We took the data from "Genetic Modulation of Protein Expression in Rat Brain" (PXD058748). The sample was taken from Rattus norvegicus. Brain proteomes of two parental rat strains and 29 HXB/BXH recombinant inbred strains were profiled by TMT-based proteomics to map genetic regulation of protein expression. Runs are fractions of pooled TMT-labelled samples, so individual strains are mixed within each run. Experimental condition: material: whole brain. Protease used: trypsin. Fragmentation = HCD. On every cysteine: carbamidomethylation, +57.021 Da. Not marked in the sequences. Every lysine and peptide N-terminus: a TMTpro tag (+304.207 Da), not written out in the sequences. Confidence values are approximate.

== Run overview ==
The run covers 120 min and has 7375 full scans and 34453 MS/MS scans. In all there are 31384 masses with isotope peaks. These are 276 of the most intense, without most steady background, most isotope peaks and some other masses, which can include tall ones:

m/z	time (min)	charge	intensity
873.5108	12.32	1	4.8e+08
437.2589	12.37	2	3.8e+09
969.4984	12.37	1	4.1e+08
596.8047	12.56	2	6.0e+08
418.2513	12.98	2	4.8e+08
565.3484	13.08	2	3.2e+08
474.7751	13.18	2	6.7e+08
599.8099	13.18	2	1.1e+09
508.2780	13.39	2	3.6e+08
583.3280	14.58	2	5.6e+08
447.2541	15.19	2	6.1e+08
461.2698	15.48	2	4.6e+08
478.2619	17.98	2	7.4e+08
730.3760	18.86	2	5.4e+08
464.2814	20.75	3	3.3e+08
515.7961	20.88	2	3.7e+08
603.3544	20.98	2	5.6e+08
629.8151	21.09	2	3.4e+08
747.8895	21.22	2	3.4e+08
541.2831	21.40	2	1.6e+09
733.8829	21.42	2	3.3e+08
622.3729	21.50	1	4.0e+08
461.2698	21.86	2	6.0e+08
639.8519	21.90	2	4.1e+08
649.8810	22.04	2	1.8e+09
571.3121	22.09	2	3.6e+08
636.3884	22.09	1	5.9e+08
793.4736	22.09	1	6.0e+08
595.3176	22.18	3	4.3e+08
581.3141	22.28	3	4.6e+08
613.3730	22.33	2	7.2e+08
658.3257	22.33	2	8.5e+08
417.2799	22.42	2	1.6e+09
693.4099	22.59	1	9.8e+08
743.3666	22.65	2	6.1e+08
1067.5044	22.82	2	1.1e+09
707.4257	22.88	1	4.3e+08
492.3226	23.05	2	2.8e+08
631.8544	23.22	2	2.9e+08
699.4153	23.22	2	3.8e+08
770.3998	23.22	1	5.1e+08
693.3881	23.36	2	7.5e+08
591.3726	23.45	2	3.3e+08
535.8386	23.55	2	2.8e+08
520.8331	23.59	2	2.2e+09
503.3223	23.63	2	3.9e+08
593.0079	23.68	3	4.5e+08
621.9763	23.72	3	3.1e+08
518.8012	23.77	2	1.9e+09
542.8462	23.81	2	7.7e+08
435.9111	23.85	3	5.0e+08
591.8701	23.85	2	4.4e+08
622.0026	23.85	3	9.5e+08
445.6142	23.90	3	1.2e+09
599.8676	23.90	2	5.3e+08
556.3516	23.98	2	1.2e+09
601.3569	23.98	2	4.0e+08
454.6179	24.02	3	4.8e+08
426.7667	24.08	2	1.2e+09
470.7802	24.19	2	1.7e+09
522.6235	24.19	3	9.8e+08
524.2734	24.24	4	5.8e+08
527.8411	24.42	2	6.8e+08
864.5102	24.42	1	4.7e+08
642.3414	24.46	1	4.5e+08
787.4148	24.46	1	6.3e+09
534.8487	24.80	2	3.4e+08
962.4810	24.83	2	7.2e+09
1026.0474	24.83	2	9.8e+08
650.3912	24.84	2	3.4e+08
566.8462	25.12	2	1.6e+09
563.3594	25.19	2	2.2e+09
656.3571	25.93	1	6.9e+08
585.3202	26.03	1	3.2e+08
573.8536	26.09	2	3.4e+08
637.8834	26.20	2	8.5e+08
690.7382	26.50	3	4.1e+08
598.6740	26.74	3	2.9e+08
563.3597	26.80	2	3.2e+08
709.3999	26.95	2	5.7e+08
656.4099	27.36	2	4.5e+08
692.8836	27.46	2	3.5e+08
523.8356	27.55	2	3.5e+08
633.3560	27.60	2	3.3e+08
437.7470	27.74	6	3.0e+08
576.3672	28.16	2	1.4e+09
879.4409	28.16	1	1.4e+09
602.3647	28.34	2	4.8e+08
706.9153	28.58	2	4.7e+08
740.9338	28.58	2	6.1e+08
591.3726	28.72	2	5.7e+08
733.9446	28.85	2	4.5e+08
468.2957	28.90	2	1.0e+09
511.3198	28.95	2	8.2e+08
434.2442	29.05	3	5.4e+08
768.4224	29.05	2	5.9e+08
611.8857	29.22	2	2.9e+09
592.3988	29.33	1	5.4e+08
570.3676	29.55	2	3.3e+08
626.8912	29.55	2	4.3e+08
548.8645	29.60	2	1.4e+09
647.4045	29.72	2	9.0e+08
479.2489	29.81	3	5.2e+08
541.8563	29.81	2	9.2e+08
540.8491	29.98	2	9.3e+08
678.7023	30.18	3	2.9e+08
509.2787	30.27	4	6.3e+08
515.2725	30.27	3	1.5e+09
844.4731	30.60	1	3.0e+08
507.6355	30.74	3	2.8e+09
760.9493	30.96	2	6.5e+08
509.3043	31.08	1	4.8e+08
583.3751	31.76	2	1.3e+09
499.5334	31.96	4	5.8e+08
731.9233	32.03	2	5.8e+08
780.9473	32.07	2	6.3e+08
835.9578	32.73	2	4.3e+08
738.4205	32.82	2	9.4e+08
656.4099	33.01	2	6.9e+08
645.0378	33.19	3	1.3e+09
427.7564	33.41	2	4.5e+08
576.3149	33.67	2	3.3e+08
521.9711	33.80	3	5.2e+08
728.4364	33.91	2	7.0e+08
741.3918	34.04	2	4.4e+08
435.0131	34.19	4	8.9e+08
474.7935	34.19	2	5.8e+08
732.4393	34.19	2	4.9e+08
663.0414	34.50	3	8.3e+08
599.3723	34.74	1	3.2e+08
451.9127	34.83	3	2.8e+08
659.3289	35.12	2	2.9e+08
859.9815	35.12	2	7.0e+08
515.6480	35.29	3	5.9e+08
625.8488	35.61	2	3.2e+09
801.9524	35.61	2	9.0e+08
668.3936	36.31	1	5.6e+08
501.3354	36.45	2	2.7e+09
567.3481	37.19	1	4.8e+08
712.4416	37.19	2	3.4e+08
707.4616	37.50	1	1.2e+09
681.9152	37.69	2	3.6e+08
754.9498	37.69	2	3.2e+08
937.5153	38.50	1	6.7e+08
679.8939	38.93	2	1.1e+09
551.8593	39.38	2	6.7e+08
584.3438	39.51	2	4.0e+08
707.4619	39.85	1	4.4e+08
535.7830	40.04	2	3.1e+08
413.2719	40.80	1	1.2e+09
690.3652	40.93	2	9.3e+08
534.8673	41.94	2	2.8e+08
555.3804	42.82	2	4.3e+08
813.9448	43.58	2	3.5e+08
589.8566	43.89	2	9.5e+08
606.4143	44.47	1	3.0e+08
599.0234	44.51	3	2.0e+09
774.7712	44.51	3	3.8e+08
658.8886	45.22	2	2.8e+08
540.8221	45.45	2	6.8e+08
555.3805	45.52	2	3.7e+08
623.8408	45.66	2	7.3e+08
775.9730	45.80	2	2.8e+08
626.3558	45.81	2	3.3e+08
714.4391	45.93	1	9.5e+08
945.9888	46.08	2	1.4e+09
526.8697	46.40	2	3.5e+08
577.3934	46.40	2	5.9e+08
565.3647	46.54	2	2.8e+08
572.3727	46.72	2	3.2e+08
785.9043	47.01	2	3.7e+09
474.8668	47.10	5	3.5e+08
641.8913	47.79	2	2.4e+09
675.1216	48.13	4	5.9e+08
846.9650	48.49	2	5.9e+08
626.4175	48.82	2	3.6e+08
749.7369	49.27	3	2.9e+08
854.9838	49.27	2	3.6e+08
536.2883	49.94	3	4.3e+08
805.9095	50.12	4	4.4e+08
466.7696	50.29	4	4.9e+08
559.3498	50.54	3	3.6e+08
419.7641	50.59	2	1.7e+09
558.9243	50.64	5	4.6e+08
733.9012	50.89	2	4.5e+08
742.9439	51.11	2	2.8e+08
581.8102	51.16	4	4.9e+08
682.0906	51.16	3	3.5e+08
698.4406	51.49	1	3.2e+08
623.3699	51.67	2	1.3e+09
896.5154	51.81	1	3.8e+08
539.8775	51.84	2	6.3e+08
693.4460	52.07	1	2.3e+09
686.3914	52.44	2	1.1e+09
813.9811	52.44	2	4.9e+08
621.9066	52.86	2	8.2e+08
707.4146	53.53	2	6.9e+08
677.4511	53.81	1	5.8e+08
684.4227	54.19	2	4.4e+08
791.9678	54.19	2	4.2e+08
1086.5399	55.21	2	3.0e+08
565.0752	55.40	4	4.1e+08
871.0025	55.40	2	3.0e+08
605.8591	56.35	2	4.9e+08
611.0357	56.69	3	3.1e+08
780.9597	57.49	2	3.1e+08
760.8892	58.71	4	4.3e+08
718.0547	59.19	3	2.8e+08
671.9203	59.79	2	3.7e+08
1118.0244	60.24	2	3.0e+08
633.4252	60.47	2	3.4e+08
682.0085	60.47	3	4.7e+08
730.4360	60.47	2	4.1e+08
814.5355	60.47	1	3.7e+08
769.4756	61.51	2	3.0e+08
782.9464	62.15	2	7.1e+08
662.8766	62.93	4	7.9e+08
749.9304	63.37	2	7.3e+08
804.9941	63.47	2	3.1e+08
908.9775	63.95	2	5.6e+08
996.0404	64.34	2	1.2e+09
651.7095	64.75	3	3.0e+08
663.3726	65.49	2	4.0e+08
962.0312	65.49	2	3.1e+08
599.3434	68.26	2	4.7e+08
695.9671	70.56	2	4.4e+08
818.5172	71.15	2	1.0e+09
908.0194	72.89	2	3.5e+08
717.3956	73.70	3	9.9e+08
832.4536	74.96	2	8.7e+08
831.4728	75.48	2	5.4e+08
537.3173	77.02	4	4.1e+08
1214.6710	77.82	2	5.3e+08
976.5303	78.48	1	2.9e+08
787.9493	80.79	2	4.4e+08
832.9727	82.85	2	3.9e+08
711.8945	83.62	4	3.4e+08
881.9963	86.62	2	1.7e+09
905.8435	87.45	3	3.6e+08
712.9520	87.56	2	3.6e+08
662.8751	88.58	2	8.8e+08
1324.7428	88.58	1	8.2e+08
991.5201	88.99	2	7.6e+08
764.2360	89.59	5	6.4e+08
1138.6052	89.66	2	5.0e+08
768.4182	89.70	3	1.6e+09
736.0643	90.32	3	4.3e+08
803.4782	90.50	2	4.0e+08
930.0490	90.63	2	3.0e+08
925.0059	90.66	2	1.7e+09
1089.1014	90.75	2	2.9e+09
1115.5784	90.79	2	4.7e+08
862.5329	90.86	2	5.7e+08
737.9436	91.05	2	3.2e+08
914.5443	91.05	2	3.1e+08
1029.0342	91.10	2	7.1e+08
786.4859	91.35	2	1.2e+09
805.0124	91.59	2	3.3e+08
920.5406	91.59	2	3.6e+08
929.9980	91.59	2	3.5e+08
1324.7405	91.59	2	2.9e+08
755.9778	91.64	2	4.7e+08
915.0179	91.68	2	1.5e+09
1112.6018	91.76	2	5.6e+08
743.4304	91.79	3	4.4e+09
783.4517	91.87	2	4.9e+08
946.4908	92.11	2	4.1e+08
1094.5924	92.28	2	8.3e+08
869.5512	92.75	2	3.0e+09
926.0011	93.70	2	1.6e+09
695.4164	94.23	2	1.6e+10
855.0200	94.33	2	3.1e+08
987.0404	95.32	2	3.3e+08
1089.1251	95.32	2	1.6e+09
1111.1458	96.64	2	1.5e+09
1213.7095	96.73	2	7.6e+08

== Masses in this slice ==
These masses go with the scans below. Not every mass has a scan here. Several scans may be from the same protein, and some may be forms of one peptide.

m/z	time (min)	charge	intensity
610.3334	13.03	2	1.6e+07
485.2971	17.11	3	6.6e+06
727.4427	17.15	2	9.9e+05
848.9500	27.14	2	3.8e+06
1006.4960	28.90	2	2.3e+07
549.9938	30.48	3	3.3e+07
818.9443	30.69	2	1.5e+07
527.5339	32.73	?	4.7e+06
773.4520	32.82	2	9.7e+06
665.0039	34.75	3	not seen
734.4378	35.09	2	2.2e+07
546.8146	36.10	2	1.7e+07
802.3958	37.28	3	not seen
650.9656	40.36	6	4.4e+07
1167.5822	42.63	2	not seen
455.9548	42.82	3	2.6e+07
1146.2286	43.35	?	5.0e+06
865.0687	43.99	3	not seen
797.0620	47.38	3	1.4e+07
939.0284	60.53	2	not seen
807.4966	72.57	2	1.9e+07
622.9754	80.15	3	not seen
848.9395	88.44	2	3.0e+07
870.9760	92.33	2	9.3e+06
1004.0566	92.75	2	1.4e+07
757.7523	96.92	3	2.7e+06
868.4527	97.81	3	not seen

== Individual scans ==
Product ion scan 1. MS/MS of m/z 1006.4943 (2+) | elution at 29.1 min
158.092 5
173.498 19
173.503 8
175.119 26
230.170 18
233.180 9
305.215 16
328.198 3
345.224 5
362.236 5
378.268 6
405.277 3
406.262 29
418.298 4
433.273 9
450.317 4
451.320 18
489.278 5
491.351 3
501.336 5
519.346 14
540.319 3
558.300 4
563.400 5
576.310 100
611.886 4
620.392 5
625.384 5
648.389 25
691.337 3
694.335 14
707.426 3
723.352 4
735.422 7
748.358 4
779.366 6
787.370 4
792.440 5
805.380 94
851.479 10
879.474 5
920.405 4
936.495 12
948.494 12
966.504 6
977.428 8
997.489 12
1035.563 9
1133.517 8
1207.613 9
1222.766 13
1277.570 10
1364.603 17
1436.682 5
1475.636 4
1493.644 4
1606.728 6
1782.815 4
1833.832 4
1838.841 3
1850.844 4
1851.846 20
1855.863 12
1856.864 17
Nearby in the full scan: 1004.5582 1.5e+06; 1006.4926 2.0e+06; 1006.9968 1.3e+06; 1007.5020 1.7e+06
Sequences that fit:
* TLESGSGVGDGGDSGSGLR 0.99
Source protein: 55 kDa erythrocyte membrane protein (Mpp1, Q6F6B2)
Annotated peaks:
175.119: y1+
345.224: y3+
489.278: y5+
576.310: y6+
691.337: y7+
748.358: y8+
805.380: y9+
920.405: y10+
977.428: y11+
1133.517: y13+
1277.570: y15+
1364.603: y16+
1493.644: y17+
1606.728: y18+
406.262: b1+
519.346: b2+
648.389: b3+
735.422: b4+
792.440: b5+
879.474: b6+
936.495: b7+
1035.563: b8+
1207.613: b10+
1436.682: b13+
158.092: y1-NH3+
328.198: y3-NH3+
558.300: y6-H2O+
787.370: y9-H2O+
1475.636: y17-H2O+
501.336: b2-H2O+
378.268: a1+
491.351: a2+
620.392: a3+
707.426: a4+
851.479: a6+
997.489: parent-H2O++
305.215: intact tag

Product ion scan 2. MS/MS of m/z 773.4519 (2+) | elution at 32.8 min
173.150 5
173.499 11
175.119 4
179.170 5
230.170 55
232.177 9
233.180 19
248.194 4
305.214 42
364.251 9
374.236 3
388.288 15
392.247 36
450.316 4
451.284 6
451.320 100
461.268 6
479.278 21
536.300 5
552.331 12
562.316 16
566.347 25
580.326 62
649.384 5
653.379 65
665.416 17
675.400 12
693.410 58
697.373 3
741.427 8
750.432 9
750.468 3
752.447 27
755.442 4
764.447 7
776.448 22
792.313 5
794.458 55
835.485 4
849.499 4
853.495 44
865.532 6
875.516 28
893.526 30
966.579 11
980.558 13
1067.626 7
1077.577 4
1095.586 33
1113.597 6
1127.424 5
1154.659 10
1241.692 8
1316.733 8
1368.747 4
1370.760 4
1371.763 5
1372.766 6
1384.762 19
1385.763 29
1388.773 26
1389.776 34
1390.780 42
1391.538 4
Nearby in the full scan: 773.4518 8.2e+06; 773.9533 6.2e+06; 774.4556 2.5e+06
Sequences that fit:
* SSTITVSDK 0.99
Source protein: Type II inositol 1,4,5-trisphosphate 5-phosphatase (Inpp5b, D4A2N2)
Annotated peaks:
451.320: y1+
566.347: y2+
653.379: y3+
752.447: y4+
853.495: y5+
966.579: y6+
1067.626: y7+
1154.659: y8+
392.247: b1+
479.278: b2+
580.326: b3+
693.410: b4+
794.458: b5+
893.526: b6+
980.558: b7+
1095.586: b8+
835.485: y5-H2O+
461.268: b2-H2O+
562.316: b3-H2O+
675.400: b4-H2O+
776.448: b5-H2O+
875.516: b6-H2O+
1077.577: b8-H2O+
364.251: a1+
451.284: a2+
552.331: a3+
665.416: a4+
865.532: a6+
764.447: parent-H2O++
305.214: intact tag

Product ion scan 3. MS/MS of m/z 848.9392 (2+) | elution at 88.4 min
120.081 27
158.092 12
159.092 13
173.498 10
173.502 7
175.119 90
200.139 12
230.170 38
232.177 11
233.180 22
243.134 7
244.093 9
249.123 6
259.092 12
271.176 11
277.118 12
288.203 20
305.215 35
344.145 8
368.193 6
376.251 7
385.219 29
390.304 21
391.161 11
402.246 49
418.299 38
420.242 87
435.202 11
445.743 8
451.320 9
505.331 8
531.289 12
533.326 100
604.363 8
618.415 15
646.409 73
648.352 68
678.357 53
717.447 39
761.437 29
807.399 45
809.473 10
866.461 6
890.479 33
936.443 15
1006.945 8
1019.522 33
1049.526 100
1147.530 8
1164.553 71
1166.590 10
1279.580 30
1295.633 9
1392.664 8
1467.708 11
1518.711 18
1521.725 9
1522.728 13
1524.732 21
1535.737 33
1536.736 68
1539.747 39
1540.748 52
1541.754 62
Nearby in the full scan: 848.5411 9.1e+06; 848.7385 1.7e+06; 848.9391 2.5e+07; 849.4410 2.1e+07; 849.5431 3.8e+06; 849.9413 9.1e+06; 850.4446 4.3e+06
Sequences that fit:
* LDDIEEFENIR 0.99
Source protein: Anaphase-promoting complex subunit CDC26 (Cdc26, Q6YDN7)
Annotated peaks:
175.119: y1+
288.203: y2+
402.246: y3+
531.289: y4+
678.357: y5+
807.399: y6+
936.443: y7+
1049.526: y8+
1164.553: y9+
1279.580: y10+
418.299: b1+
533.326: b2+
648.352: b3+
761.437: b4+
890.479: b5+
1019.522: b6+
1166.590: b7+
1295.633: b8+
158.092: y1-NH3+
271.176: y2-NH3+
385.219: y3-NH3+
1147.530: y9-NH3+
390.304: a1+
505.331: a2+
243.134: internal IE
244.093: internal EN
249.123: internal EF-CO
259.092: internal EE
277.118: internal EF
344.145: internal DDI
391.161: internal FEN
120.081: Imm-F
305.215: intact tag

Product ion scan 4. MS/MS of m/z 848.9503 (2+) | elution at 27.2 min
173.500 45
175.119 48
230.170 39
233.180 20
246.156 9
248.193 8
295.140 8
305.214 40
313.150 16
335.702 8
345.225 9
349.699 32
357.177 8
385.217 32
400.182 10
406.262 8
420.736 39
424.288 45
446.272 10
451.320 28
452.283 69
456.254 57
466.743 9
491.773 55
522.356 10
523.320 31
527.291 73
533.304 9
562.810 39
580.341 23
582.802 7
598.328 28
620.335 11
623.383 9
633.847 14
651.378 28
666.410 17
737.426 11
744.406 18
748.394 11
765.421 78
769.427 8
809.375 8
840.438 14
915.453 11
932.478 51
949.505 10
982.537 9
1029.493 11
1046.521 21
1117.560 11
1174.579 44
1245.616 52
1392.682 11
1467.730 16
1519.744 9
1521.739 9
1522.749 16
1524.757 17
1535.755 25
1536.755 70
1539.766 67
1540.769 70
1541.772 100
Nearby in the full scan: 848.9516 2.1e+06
Sequences that fit:
* FAGANPSQSSTVAR 0.99
Source protein: Interleukin-1 receptor-associated kinase 1 (Irak1, A0A0G2JYX9)
Annotated peaks:
175.119: y1+
246.156: y2+
345.225: y3+
446.272: y4+
533.304: y5+
620.335: y6+
748.394: y7+
932.478: y9+
466.743: y9++
1046.521: y10+
1117.560: y11+
1174.579: y12+
1245.616: y13+
452.283: b1+
523.320: b2+
580.341: b3+
651.378: b4+
765.421: b5+
949.505: b7+
915.453: y9-NH3+
1029.493: y10-NH3+
424.288: a1+
623.383: a4+
737.426: a5+
840.438: parent-NH3++
295.140: internal PSQ-H2O
313.150: internal PSQ
400.182: internal PSQS
305.214: intact tag

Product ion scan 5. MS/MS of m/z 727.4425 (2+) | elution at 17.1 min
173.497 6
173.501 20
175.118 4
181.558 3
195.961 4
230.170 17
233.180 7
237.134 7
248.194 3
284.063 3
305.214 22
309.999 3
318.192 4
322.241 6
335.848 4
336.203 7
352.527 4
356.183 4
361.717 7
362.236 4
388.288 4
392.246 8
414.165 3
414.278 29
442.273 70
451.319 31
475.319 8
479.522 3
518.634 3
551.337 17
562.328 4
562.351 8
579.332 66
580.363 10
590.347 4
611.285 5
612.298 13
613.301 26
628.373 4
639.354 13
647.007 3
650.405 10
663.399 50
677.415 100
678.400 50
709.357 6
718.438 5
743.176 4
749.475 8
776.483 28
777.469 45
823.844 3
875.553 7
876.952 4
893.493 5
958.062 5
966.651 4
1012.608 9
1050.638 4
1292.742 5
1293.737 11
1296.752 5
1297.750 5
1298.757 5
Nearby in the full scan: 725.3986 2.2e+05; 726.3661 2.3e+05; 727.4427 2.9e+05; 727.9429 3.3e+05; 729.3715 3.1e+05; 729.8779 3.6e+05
Sequences that fit:
* HHVVPEK 0.99
Source protein: Plexin-B1 (Plxnb1, D3ZDX5)
Annotated peaks:
451.319: y1+
580.363: y2+
677.415: y3+
776.483: y4+
875.553: y5+
1012.608: y6+
442.273: b1+
579.332: b2+
678.400: b3+
777.469: b4+
562.351: y2-H2O+
414.278: a1+
551.337: a2+
650.405: a3+
749.475: a4+
718.438: parent-H2O++
237.134: internal HV
336.203: internal HVV
305.214: intact tag

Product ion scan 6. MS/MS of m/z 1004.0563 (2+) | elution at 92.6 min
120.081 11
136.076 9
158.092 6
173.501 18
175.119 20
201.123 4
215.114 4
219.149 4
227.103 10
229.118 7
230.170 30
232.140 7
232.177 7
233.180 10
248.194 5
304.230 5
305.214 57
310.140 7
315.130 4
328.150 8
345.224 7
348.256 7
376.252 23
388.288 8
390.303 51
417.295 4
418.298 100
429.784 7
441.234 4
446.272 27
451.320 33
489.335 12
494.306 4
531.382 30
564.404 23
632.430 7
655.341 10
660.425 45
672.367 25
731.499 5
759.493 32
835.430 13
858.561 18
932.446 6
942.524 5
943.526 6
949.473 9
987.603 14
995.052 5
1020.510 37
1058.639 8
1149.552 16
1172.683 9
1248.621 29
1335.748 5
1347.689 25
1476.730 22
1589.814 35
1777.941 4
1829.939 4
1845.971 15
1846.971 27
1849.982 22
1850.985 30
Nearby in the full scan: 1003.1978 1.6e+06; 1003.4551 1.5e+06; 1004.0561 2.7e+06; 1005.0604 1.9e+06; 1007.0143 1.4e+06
Sequences that fit:
* IIEVVEANYPETLGR 0.99
Source protein: SEC14-like protein 1 (Sec14l1, A6HL08)
Annotated peaks:
175.119: y1+
232.140: y2+
345.224: y3+
446.272: y4+
672.367: y6+
835.430: y7+
949.473: y8+
1020.510: y9+
1149.552: y10+
1248.621: y11+
1347.689: y12+
1476.730: y13+
1589.814: y14+
418.298: b1+
531.382: b2+
660.425: b3+
759.493: b4+
858.561: b5+
987.603: b6+
1058.639: b7+
1172.683: b8+
1335.748: b9+
158.092: y1-NH3+
215.114: y2-NH3+
655.341: y6-NH3+
932.446: y8-NH3+
390.303: a1+
632.430: a3+
731.499: a4+
995.052: parent-H2O++
201.123: internal EV-CO
227.103: internal PE
229.118: internal EV
310.140: internal PET-H2O
315.130: internal EAN
328.150: internal PET
441.234: internal PETL
136.076: Imm-Y
305.214: intact tag

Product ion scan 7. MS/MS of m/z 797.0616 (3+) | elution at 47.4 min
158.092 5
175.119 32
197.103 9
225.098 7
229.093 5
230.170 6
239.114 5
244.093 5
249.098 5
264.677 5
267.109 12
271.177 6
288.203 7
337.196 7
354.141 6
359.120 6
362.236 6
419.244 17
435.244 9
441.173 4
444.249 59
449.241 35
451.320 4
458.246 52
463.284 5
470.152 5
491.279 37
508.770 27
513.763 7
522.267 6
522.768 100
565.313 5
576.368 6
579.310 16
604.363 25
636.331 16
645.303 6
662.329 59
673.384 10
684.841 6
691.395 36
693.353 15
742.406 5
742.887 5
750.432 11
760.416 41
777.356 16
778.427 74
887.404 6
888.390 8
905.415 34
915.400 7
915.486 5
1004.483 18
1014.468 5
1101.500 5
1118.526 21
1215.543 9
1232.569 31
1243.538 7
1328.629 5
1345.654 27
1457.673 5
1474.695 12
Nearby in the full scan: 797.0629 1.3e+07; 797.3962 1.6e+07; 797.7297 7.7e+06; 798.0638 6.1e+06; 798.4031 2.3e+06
Sequences that fit:
* GEISSHELNNVQDNEMLR 0.99
Source protein: Sodium/hydrogen exchanger 6 (Slc9a6, D3ZJ86)
Annotated peaks:
175.119: y1+
288.203: y2+
419.244: y3+
662.329: y5+
777.356: y6+
905.415: y7+
1004.483: y8+
1118.526: y9+
1232.569: y10+
1345.654: y11+
1474.695: y12+
1014.468: y17++
362.236: b1+
491.279: b2+
604.363: b3+
691.395: b4+
778.427: b5+
915.486: b6+
458.246: b6++
522.768: b7++
579.310: b8++
636.331: b9++
693.353: b10++
742.887: b11++
158.092: y1-NH3+
271.177: y2-NH3+
645.303: y5-NH3+
887.404: y7-H2O+
888.390: y7-NH3+
1101.500: y9-NH3+
1215.543: y10-NH3+
1328.629: y11-NH3+
1457.673: y12-NH3+
673.384: b4-H2O+
760.416: b5-H2O+
449.241: b6-H2O++
513.763: b7-H2O++
684.841: b10-NH3++
463.284: a2+
576.368: a3+
750.432: a5+
197.103: internal SH-CO
225.098: internal SH
229.093: internal NN
239.114: internal HE-CO
244.093: internal QD
249.098: internal HE-H2O
267.109: internal HE
354.141: internal SHE
359.120: internal DNE
441.173: internal SSHE

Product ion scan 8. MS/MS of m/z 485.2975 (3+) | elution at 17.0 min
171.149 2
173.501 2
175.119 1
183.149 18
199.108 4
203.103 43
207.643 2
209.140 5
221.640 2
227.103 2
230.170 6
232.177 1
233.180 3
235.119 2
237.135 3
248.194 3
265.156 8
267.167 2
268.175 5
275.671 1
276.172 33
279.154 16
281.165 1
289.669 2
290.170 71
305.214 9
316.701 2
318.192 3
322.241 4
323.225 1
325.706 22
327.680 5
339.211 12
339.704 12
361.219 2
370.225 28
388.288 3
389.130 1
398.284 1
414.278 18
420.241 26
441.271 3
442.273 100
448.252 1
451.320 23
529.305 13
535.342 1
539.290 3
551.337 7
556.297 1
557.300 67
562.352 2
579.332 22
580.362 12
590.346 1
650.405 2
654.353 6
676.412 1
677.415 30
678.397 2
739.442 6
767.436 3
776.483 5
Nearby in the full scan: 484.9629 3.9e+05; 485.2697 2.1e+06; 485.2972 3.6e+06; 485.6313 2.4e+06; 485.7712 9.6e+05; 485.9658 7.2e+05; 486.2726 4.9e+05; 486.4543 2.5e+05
The same neutral mass as scan 5, in a different charge state and at about the same time. The peaks in common include scan 5's b1+, b2+, b3+, y1+, y2+, y3+ and y4+.
Sequences that fit:
* HHVVPEK 0.95
Source protein: Plexin-B1 (Plxnb1, D3ZDX5)
Annotated peaks:
451.320: y1+
580.362: y2+
677.415: y3+
339.211: y3++
776.483: y4+
442.273: b1+
221.640: b1++
579.332: b2+
290.170: b2++
678.397: b3+
339.704: b3++
562.352: y2-H2O+
281.165: b2-H2O++
414.278: a1+
551.337: a2+
650.405: a3+
199.108: internal PE-CO
209.140: internal HV-CO
227.103: internal PE
237.135: internal HV
305.214: intact tag

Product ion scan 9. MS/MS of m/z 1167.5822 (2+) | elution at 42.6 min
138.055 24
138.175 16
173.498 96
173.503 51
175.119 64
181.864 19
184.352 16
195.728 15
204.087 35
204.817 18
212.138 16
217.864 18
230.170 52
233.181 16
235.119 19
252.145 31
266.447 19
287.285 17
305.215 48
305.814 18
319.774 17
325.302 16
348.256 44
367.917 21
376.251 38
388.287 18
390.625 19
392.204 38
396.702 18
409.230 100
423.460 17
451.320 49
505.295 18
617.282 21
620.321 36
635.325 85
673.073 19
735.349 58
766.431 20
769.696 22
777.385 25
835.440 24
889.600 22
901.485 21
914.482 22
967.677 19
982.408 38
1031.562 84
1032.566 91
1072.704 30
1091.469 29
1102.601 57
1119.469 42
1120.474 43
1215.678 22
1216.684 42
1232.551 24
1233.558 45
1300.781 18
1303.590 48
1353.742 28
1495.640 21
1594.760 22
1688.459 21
Sequences that fit:
* AEDDSCHLAPVSIPEPHR 0.99
Source protein: Microtubule-associated protein 1A (Map1a, P34926)
Annotated peaks:
175.119: y1+
409.230: y3+
635.325: y5+
835.440: y7+
1031.562: y9+
1102.601: y10+
1215.678: y11+
376.251: b1+
505.295: b2+
620.321: b3+
735.349: b4+
982.408: b6+
1119.469: b7+
1232.551: b8+
1303.590: b9+
392.204: y3-NH3+
348.256: a1+
1091.469: a7+
305.215: intact tag
1032.566: y9+ isotope
1120.474: b7+ isotope

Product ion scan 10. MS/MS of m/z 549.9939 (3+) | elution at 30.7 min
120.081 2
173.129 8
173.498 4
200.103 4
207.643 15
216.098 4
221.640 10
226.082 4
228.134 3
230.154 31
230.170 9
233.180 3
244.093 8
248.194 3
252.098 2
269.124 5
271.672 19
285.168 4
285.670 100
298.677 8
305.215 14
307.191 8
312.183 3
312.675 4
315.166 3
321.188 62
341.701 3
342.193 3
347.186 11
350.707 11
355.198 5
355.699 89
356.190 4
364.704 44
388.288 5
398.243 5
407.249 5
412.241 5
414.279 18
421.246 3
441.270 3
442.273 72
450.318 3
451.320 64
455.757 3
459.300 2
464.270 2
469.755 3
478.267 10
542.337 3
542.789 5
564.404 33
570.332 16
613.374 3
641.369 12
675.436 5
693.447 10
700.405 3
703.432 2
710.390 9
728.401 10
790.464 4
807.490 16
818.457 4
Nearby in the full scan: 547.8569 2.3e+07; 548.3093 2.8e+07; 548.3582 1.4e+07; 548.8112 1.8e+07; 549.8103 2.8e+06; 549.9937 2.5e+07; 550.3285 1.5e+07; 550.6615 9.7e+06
Sequences that fit:
* HQASINELK 0.99
Source protein: Band 4.1-like protein 1 (Epb41l1, Q9WTP0)
Annotated peaks:
451.320: y1+
564.404: y2+
693.447: y3+
807.490: y4+
442.273: b1+
221.640: b1++
570.332: b2+
285.670: b2++
641.369: b3+
321.188: b3++
728.401: b4+
364.704: b4++
421.246: b5++
478.267: b6++
542.789: b7++
675.436: y3-H2O+
790.464: y4-NH3+
312.183: b3-H2O++
312.675: b3-NH3++
710.390: b4-H2O+
355.699: b4-H2O++
356.190: b4-NH3++
412.241: b5-H2O++
469.755: b6-NH3++
414.279: a1+
542.337: a2+
613.374: a3+
700.405: a4+
200.103: internal QA
216.098: internal NE-CO
226.082: internal NE-H2O
228.134: internal IN
244.093: internal NE
315.166: internal SIN
305.215: intact tag

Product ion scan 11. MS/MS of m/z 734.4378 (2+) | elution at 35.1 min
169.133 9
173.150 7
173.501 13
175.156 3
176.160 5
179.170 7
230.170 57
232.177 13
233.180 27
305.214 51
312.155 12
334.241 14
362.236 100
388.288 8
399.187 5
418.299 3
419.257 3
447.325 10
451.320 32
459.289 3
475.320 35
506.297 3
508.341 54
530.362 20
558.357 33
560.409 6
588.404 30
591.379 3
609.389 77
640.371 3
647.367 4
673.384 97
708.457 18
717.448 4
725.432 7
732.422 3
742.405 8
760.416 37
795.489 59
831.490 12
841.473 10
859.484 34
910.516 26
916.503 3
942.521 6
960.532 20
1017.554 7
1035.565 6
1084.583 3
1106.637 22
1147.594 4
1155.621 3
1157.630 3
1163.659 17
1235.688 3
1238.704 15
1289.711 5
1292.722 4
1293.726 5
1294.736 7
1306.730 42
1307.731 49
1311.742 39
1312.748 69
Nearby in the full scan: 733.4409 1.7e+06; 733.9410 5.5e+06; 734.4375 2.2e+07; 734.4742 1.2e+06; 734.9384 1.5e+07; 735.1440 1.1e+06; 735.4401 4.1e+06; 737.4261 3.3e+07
Sequences that fit:
* GPVDSVTGK 0.99
Source protein: Plexin-B1 (Plxnb1, D3ZDX5)
Annotated peaks:
451.320: y1+
508.341: y2+
609.389: y3+
708.457: y4+
795.489: y5+
910.516: y6+
1106.637: y8+
362.236: b1+
459.289: b2+
558.357: b3+
673.384: b4+
760.416: b5+
859.484: b6+
960.532: b7+
1017.554: b8+
591.379: y3-H2O+
742.405: b5-H2O+
841.473: b6-H2O+
942.521: b7-H2O+
334.241: a1+
530.362: a3+
732.422: a5+
831.490: a6+
725.432: parent-H2O++
312.155: internal PVD
399.187: internal PVDS
305.214: intact tag

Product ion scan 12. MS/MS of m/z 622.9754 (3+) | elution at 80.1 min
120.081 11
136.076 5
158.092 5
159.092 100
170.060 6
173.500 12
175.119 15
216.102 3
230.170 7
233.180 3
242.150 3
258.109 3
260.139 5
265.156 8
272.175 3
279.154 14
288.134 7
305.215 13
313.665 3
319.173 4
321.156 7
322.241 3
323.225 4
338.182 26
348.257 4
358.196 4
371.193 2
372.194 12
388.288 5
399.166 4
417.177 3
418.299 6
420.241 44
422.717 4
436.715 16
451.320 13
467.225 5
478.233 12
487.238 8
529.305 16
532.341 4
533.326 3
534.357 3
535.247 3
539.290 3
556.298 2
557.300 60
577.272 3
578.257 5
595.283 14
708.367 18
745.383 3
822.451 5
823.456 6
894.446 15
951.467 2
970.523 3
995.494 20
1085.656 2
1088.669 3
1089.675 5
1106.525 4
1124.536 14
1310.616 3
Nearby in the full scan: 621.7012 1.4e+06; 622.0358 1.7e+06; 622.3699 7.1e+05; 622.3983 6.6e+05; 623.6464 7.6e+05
Sequences that fit:
* DHWETWLQEYR 0.99
Source protein: Selenoprotein O (Selenoo, B2GVA1)
Annotated peaks:
175.119: y1+
338.182: y2+
467.225: y3+
595.283: y4+
708.367: y5+
894.446: y6+
995.494: y7+
1124.536: y8+
1310.616: y9+
420.241: b1+
557.300: b2+
279.154: b2++
372.194: b3++
436.715: b4++
487.238: b5++
158.092: y1-NH3+
321.156: y2-NH3+
577.272: y4-H2O+
578.257: y4-NH3+
1106.525: y8-H2O+
539.290: b2-H2O+
478.233: b5-H2O++
529.305: a2+
242.150: internal LQ
258.109: internal QE
260.139: internal TW-CO
288.134: internal TW
371.193: internal LQE
399.166: internal WET-H2O
417.177: internal WET
136.076: Imm-Y
159.092: Imm-W
305.215: intact tag

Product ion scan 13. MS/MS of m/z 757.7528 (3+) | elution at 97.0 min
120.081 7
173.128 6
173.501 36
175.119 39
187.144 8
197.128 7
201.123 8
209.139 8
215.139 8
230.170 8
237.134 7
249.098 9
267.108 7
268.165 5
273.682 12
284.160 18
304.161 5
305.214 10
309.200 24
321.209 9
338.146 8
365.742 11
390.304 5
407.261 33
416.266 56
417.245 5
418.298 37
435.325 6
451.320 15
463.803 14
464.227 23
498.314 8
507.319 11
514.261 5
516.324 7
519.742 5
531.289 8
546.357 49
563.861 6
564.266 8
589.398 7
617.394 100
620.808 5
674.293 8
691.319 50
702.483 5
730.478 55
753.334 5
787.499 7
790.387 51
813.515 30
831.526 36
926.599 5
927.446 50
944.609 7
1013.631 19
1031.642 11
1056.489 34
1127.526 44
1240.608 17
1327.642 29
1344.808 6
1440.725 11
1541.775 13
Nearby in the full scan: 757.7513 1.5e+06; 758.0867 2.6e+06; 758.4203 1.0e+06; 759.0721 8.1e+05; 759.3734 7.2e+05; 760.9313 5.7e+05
Sequences that fit:
* LQALTLSLAEHVCNLER 0.99
Source protein: PAXX, non-homologous end joining factor (Paxx, A0A0G2QC22)
Annotated peaks:
175.119: y1+
304.161: y2+
417.245: y3+
531.289: y4+
691.319: y5+
790.387: y6+
927.446: y7+
464.227: y7++
1056.489: y8+
1127.526: y9+
564.266: y9++
1240.608: y10+
620.808: y10++
1327.642: y11+
1440.725: y12+
1541.775: y13+
418.298: b1+
546.357: b2+
617.394: b3+
730.478: b4+
831.526: b5+
944.609: b6+
1031.642: b7+
1344.808: b10+
514.261: y4-NH3+
674.293: y5-NH3+
519.742: y8-H2O++
813.515: b5-H2O+
926.599: b6-H2O+
1013.631: b7-H2O+
390.304: a1+
589.398: a3+
702.483: a4+
173.128: internal LS-CO
187.144: internal LT-CO
197.128: internal LT-H2O
201.123: internal LS
209.139: internal HV-CO
215.139: internal LT
237.134: internal HV
249.098: internal EH-H2O
267.108: internal EH
338.146: internal AEH
305.214: intact tag

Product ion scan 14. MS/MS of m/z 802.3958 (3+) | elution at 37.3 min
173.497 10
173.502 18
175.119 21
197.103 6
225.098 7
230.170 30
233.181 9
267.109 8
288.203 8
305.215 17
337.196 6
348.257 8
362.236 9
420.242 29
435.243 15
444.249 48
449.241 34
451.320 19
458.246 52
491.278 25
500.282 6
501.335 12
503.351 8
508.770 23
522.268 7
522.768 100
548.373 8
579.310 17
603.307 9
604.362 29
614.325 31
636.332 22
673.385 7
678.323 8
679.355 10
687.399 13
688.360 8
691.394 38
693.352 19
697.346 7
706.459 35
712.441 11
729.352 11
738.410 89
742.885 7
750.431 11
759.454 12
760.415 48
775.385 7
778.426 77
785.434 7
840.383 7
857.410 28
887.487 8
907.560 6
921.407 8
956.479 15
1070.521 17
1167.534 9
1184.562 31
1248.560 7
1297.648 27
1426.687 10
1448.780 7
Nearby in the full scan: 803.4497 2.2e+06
Against scan 7, this peptide measures about 16.00 Da heavier. Recurring here: scan 7's b6++, b7++, b8++, b9++, b10++, b11++, y1+ and y2+. Shifted by that mass: scan 7's y3+ to 435.243, y5+ to 678.323, y7+ to 921.407, y10+ to 1248.560.
Sequences that fit:
* GEISSHELNNVQDNEM[+15.9949]LR 0.99
Source protein: Sodium/hydrogen exchanger 6 (Slc9a6, D3ZJ86)
Annotated peaks:
175.119: y1+
288.203: y2+
435.243: y3+
678.323: y5+
921.407: y7+
1248.560: y10+
362.236: b1+
491.278: b2+
604.362: b3+
691.394: b4+
778.426: b5+
458.246: b6++
522.768: b7++
579.310: b8++
636.332: b9++
693.352: b10++
742.885: b11++
500.282: y4-CH4SO+
614.325: y5-CH4SO+
729.352: y6-CH4SO+
857.410: y7-CH4SO+
956.479: y8-CH4SO+
1070.521: y9-CH4SO+
1184.562: y10-CH4SO+
1297.648: y11-CH4SO+
1426.687: y12-CH4SO+
673.385: b4-H2O+
760.415: b5-H2O+
449.241: b6-H2O++
750.431: a5+
197.103: internal SH-CO
225.098: internal SH
267.109: internal HE
305.215: intact tag

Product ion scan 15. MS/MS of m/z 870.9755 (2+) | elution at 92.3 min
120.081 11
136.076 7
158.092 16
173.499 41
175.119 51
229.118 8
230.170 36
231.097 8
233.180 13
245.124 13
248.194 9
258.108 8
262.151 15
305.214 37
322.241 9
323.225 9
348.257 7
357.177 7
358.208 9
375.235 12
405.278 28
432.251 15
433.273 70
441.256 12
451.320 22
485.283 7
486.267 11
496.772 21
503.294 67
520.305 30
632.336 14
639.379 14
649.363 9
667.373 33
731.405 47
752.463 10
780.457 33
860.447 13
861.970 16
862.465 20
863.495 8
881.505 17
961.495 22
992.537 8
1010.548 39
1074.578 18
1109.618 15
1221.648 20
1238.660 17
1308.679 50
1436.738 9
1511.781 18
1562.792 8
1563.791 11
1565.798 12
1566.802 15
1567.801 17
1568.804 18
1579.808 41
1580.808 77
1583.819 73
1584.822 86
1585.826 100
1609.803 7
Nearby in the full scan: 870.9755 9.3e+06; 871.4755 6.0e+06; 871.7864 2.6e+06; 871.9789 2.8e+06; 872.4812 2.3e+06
Sequences that fit:
* QSFLTEVEQLSR 0.99
Source protein: Interleukin-1 receptor-associated kinase 1 (Irak1, A0A0G2JYX9)
Annotated peaks:
175.119: y1+
262.151: y2+
375.235: y3+
503.294: y4+
632.336: y5+
731.405: y6+
860.447: y7+
961.495: y8+
1074.578: y9+
1221.648: y10+
1308.679: y11+
433.273: b1+
520.305: b2+
667.373: b3+
780.457: b4+
881.505: b5+
1010.548: b6+
1109.618: b7+
1238.660: b8+
158.092: y1-NH3+
245.124: y2-NH3+
358.208: y3-NH3+
485.283: y4-H2O+
486.267: y4-NH3+
649.363: b3-H2O+
863.495: b5-H2O+
992.537: b6-H2O+
405.278: a1+
639.379: a3+
752.463: a4+
861.970: parent-H2O++
862.465: parent-NH3++
229.118: internal EV
231.097: internal TE
258.108: internal EQ
357.177: internal VEQ
120.081: Imm-F
305.214: intact tag

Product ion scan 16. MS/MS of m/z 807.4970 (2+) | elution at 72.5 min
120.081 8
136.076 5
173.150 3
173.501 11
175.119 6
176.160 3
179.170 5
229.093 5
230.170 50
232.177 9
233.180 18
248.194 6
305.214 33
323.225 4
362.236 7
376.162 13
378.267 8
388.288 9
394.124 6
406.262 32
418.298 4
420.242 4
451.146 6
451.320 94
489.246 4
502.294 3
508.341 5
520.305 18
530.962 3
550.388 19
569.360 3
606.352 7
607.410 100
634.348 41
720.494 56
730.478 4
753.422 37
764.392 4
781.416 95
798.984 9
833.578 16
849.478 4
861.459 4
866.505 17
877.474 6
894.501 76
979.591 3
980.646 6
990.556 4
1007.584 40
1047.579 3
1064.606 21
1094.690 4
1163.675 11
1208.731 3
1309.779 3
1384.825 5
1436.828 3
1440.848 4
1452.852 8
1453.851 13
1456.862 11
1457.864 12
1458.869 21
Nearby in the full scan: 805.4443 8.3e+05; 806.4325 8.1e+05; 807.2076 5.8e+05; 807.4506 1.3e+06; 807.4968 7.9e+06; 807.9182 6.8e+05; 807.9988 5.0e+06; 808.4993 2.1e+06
Sequences that fit:
* TNNFIIGVK 0.99
Source protein: Glutathione hydrolase 7 (Ggt7, Q99MZ4)
Annotated peaks:
451.320: y1+
550.388: y2+
607.410: y3+
720.494: y4+
833.578: y5+
980.646: y6+
1094.690: y7+
1208.731: y8+
406.262: b1+
520.305: b2+
634.348: b3+
781.416: b4+
894.501: b5+
1007.584: b6+
1064.606: b7+
1163.675: b8+
502.294: b2-H2O+
764.392: b4-NH3+
877.474: b5-NH3+
990.556: b6-NH3+
1047.579: b7-NH3+
378.267: a1+
606.352: a3+
753.422: a4+
866.505: a5+
979.591: a6+
798.984: parent-NH3++
229.093: internal NN
376.162: internal NNF
489.246: internal NNFI
120.081: Imm-F
305.214: intact tag

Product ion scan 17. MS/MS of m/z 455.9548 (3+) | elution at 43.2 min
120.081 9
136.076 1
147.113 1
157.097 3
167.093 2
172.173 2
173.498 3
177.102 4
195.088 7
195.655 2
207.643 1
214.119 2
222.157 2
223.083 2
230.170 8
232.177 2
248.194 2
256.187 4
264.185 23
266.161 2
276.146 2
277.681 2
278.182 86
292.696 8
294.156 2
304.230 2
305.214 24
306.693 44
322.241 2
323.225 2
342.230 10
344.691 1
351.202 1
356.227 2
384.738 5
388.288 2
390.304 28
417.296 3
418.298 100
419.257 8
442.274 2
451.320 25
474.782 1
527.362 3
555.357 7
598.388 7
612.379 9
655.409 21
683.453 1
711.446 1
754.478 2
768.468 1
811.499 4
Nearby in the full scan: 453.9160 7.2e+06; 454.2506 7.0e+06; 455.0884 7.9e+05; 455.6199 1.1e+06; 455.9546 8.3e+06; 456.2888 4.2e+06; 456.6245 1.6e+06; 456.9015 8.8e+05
Sequences that fit:
* IHGVGFK 0.99
Source protein: Large ribosomal subunit protein eL31 (Rpl31, P62902)
Annotated peaks:
451.320: y1+
598.388: y2+
655.409: y3+
754.478: y4+
811.499: y5+
474.782: y6++
418.298: b1+
555.357: b2+
278.182: b2++
612.379: b3+
306.693: b3++
711.446: b4+
356.227: b4++
768.468: b5+
384.738: b5++
390.304: a1+
527.362: a2+
683.453: a4+
157.097: internal GV
167.093: internal HG-CO
195.088: internal HG
214.119: internal GVG
294.156: internal HGV
120.081: Imm-F
305.214: intact tag

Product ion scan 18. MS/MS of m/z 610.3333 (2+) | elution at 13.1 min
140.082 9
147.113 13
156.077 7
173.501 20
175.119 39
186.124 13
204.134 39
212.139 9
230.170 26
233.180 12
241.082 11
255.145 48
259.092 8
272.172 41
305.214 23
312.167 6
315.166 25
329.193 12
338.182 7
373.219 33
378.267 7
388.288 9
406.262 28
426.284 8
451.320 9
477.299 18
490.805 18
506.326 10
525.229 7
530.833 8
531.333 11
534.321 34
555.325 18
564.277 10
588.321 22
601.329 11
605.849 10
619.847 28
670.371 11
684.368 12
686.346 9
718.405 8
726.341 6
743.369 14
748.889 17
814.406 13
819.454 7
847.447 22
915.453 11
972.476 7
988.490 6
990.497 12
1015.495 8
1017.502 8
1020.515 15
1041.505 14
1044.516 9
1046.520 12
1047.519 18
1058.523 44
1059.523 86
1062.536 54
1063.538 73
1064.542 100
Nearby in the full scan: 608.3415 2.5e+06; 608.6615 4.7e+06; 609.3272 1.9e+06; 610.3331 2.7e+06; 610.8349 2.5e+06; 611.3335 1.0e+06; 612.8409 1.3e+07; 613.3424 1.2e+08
Sequences that fit:
* TAGPSETPR 0.99
Source protein: Transmembrane protein 245 (Tmem245, D3ZXD8)
Annotated peaks:
175.119: y1+
272.172: y2+
373.219: y3+
686.346: y6+
743.369: y7+
814.406: y8+
406.262: b1+
477.299: b2+
534.321: b3+
718.405: b5+
847.447: b6+
255.145: y2-NH3+
726.341: y7-NH3+
378.267: a1+
506.326: a3+
819.454: a6+
601.329: parent-H2O++
305.214: intact tag

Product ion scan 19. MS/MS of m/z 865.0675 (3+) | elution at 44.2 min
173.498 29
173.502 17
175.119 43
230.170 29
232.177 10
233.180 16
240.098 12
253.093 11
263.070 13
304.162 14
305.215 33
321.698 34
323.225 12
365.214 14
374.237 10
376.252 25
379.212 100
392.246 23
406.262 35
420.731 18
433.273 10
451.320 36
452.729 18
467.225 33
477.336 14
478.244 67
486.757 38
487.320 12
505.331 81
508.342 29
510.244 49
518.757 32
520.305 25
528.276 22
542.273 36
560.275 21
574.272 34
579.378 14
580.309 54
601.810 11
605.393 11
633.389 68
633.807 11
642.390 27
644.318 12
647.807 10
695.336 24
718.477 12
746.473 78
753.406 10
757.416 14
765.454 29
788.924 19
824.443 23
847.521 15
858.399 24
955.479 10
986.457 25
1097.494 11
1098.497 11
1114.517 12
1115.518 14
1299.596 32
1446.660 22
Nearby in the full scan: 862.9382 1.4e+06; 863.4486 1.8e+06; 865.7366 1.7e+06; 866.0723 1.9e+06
Sequences that fit:
* TVHDM[+15.9949]DQFGQQQYDIYER 0.99
Source protein: Plakophilin 4 (Pkp4, F1M2K6)
Annotated peaks:
175.119: y1+
304.162: y2+
467.225: y3+
580.309: y4+
695.336: y5+
858.399: y6+
986.457: y7+
1114.517: y8+
1299.596: y10+
1446.660: y11+
406.262: b1+
505.331: b2+
642.390: b3+
321.698: b3++
757.416: b4+
379.212: b4++
452.729: b5++
510.244: b6++
574.272: b7++
647.807: b8++
1097.494: y8-NH3+
487.320: b2-H2O+
955.479: b6-CH4SO+
477.336: a2+
253.093: internal HD
263.070: internal DM[+15.9949]
305.215: intact tag
1098.497: y8-NH3+ isotope
1115.518: y8+ isotope

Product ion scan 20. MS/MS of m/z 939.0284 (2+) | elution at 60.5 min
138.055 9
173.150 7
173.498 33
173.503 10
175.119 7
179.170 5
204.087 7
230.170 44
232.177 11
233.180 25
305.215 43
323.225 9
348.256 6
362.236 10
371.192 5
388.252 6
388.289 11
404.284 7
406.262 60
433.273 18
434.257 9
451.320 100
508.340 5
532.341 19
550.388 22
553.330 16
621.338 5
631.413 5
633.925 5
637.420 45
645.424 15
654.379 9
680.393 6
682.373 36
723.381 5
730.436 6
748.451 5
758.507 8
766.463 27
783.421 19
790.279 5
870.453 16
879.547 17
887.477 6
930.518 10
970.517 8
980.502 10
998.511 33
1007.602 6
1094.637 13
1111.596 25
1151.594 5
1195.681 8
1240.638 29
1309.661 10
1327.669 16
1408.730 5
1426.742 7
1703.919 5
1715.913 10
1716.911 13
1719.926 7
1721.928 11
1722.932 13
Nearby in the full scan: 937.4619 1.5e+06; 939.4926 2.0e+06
Sequences that fit:
* TFETSQLESVK 0.99
Source protein: Zinc finger CCCH type containing 13 (Zc3h13, E9PSN4)
Annotated peaks:
451.320: y1+
550.388: y2+
637.420: y3+
766.463: y4+
879.547: y5+
1007.602: y6+
1094.637: y7+
1195.681: y8+
406.262: b1+
553.330: b2+
682.373: b3+
783.421: b4+
870.453: b5+
998.511: b6+
1111.596: b7+
1240.638: b8+
1327.669: b9+
1426.742: b10+
748.451: y4-H2O+
980.502: b6-H2O+
1309.661: b9-H2O+
1408.730: b10-H2O+
654.379: a3+
970.517: a6+
930.518: parent-NH3++
371.192: internal QLE
305.215: intact tag

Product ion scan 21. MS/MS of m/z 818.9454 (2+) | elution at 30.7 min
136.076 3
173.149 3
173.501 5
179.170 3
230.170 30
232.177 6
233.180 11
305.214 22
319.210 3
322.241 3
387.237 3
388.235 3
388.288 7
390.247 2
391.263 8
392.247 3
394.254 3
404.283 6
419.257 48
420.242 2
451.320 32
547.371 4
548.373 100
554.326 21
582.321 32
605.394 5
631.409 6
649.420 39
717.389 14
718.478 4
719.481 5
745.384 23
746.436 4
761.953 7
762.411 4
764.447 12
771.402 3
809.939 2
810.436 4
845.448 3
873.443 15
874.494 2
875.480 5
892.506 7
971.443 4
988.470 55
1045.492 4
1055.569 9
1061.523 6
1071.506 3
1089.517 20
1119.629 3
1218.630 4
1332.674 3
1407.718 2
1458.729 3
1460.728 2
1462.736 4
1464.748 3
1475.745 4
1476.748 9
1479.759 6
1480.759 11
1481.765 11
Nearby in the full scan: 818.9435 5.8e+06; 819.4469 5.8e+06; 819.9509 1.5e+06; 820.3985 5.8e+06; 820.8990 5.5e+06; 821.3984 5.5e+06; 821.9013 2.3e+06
Sequences that fit:
* NYYQDTPK 0.99
Source protein: Nucleolar protein 16 (Nop16, Q1RP77)
Annotated peaks:
451.320: y1+
548.373: y2+
649.420: y3+
764.447: y4+
892.506: y5+
1055.569: y6+
1218.630: y7+
419.257: b1+
582.321: b2+
745.384: b3+
873.443: b4+
988.470: b5+
1089.517: b6+
631.409: y3-H2O+
746.436: y4-H2O+
874.494: y5-H2O+
875.480: y5-NH3+
971.443: b5-NH3+
1071.506: b6-H2O+
391.263: a1+
554.326: a2+
717.389: a3+
845.448: a4+
1061.523: a6+
809.939: parent-H2O++
810.436: parent-NH3++
136.076: Imm-Y
305.214: intact tag

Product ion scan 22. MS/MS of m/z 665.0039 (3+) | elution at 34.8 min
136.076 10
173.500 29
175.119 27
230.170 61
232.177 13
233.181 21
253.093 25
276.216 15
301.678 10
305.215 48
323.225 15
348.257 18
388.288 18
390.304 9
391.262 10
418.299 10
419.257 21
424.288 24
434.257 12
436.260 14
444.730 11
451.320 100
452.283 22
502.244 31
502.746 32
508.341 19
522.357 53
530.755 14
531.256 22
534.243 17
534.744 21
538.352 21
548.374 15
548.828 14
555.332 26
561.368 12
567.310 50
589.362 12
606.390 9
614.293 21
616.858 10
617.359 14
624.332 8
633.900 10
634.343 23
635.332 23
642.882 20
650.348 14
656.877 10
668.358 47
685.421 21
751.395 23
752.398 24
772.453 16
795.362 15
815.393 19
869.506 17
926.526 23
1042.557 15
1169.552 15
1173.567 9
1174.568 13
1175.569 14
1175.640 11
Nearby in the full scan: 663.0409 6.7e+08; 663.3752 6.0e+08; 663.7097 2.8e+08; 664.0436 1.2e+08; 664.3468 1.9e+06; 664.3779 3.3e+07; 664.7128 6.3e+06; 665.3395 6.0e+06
Sequences that fit:
* FDTM[+15.9949]HDGPSYAK 0.99
Source protein: Neurabin-1 (Ppp1r9a, O35867)
Annotated peaks:
451.320: y1+
522.357: y2+
685.421: y3+
772.453: y4+
869.506: y5+
926.526: y6+
452.283: b1+
567.310: b2+
668.358: b3+
815.393: b4+
534.243: b6++
650.348: b3-H2O+
751.395: b4-CH4SO+
424.288: a1+
136.076: Imm-Y
305.215: intact tag
534.744: b6++ isotope

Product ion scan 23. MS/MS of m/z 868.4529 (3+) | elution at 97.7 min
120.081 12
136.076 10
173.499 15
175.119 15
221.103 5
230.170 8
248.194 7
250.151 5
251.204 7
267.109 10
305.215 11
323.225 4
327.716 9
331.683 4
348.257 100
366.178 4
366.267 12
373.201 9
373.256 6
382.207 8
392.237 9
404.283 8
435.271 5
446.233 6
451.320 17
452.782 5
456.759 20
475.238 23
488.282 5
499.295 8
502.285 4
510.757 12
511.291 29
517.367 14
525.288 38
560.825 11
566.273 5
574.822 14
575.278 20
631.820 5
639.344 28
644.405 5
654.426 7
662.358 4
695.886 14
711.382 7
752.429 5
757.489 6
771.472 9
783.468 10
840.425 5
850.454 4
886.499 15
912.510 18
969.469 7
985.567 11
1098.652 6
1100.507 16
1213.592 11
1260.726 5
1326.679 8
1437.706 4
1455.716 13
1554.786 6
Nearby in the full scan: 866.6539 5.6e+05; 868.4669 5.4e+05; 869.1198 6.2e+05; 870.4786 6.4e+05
Sequences that fit:
* VLHEEHVELLMEEFEFLR 0.99
Source protein: Biliverdin reductase A (Blvra, P46844)
Annotated peaks:
175.119: y1+
435.271: y3+
711.382: y5+
840.425: y6+
969.469: y7+
1100.507: y8+
1213.592: y9+
1326.679: y10+
1455.716: y11+
1554.786: y12+
404.283: b1+
517.367: b2+
654.426: b3+
327.716: b3++
783.468: b4+
392.237: b4++
912.510: b5+
456.759: b5++
525.288: b6++
574.822: b7++
639.344: b8++
695.886: b9++
752.429: b10++
1437.706: y11-H2O+
267.109: internal HE
366.178: internal EHV
120.081: Imm-F
305.215: intact tag

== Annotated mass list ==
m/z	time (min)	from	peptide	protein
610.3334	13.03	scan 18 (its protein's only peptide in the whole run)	TAGPSETPR	Tmem245 (rests on one peptide)
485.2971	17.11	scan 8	HHVVPEK	Plxnb1
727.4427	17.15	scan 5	HHVVPEK	Plxnb1
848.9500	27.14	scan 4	FAGANPSQSSTVAR	Irak1
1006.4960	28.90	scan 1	TLESGSGVGDGGDSGSGLR	Mpp1
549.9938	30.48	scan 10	HQASINELK	Epb41l1
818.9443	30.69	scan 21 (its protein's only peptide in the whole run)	NYYQDTPK	Nop16 (rests on one peptide)
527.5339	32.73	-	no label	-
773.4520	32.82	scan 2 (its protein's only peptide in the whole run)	SSTITVSDK	Inpp5b (rests on one peptide)
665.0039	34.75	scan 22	FDTM[+15.9949]HDGPSYAK	Ppp1r9a
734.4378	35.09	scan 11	GPVDSVTGK	Plxnb1
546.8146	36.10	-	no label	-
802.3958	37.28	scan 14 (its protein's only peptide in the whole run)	GEISSHELNNVQDNEM[+15.9949]LR	Slc9a6 (rests on one peptide)
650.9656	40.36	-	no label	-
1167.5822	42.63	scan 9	AEDDSCHLAPVSIPEPHR	Map1a
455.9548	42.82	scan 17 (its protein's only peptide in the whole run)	IHGVGFK	Rpl31 (rests on one peptide)
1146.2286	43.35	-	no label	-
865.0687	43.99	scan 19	TVHDM[+15.9949]DQFGQQQYDIYER	Pkp4
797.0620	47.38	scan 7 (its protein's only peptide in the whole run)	GEISSHELNNVQDNEMLR	Slc9a6 (rests on one peptide)
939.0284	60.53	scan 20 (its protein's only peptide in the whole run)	TFETSQLESVK	Zc3h13 (rests on one peptide)
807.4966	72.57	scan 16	TNNFIIGVK	Ggt7
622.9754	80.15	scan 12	DHWETWLQEYR	Selenoo
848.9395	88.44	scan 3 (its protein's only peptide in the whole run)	LDDIEEFENIR	Cdc26 (rests on one peptide)
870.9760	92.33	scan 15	QSFLTEVEQLSR	Irak1
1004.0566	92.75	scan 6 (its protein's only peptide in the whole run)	IIEVVEANYPETLGR	Sec14l1 (rests on one peptide)
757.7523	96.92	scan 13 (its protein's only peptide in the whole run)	LQALTLSLAEHVCNLER	Paxx (rests on one peptide)
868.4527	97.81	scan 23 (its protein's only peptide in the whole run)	VLHEEHVELLMEEFEFLR	Blvra (rests on one peptide)

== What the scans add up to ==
- Scans 4 and 15: 2 peptides of Interleukin-1 receptor-associated kinase 1 (Irak1, A0A0G2JYX9). These scans cover residues 255-266 and 368-381 of its 711 residues.
- Scans 5, 8 and 11: 2 peptides of Plexin-B1 (Plxnb1, D3ZDX5). These scans cover residues 1302-1308 and 1707-1715 of its 2121 residues.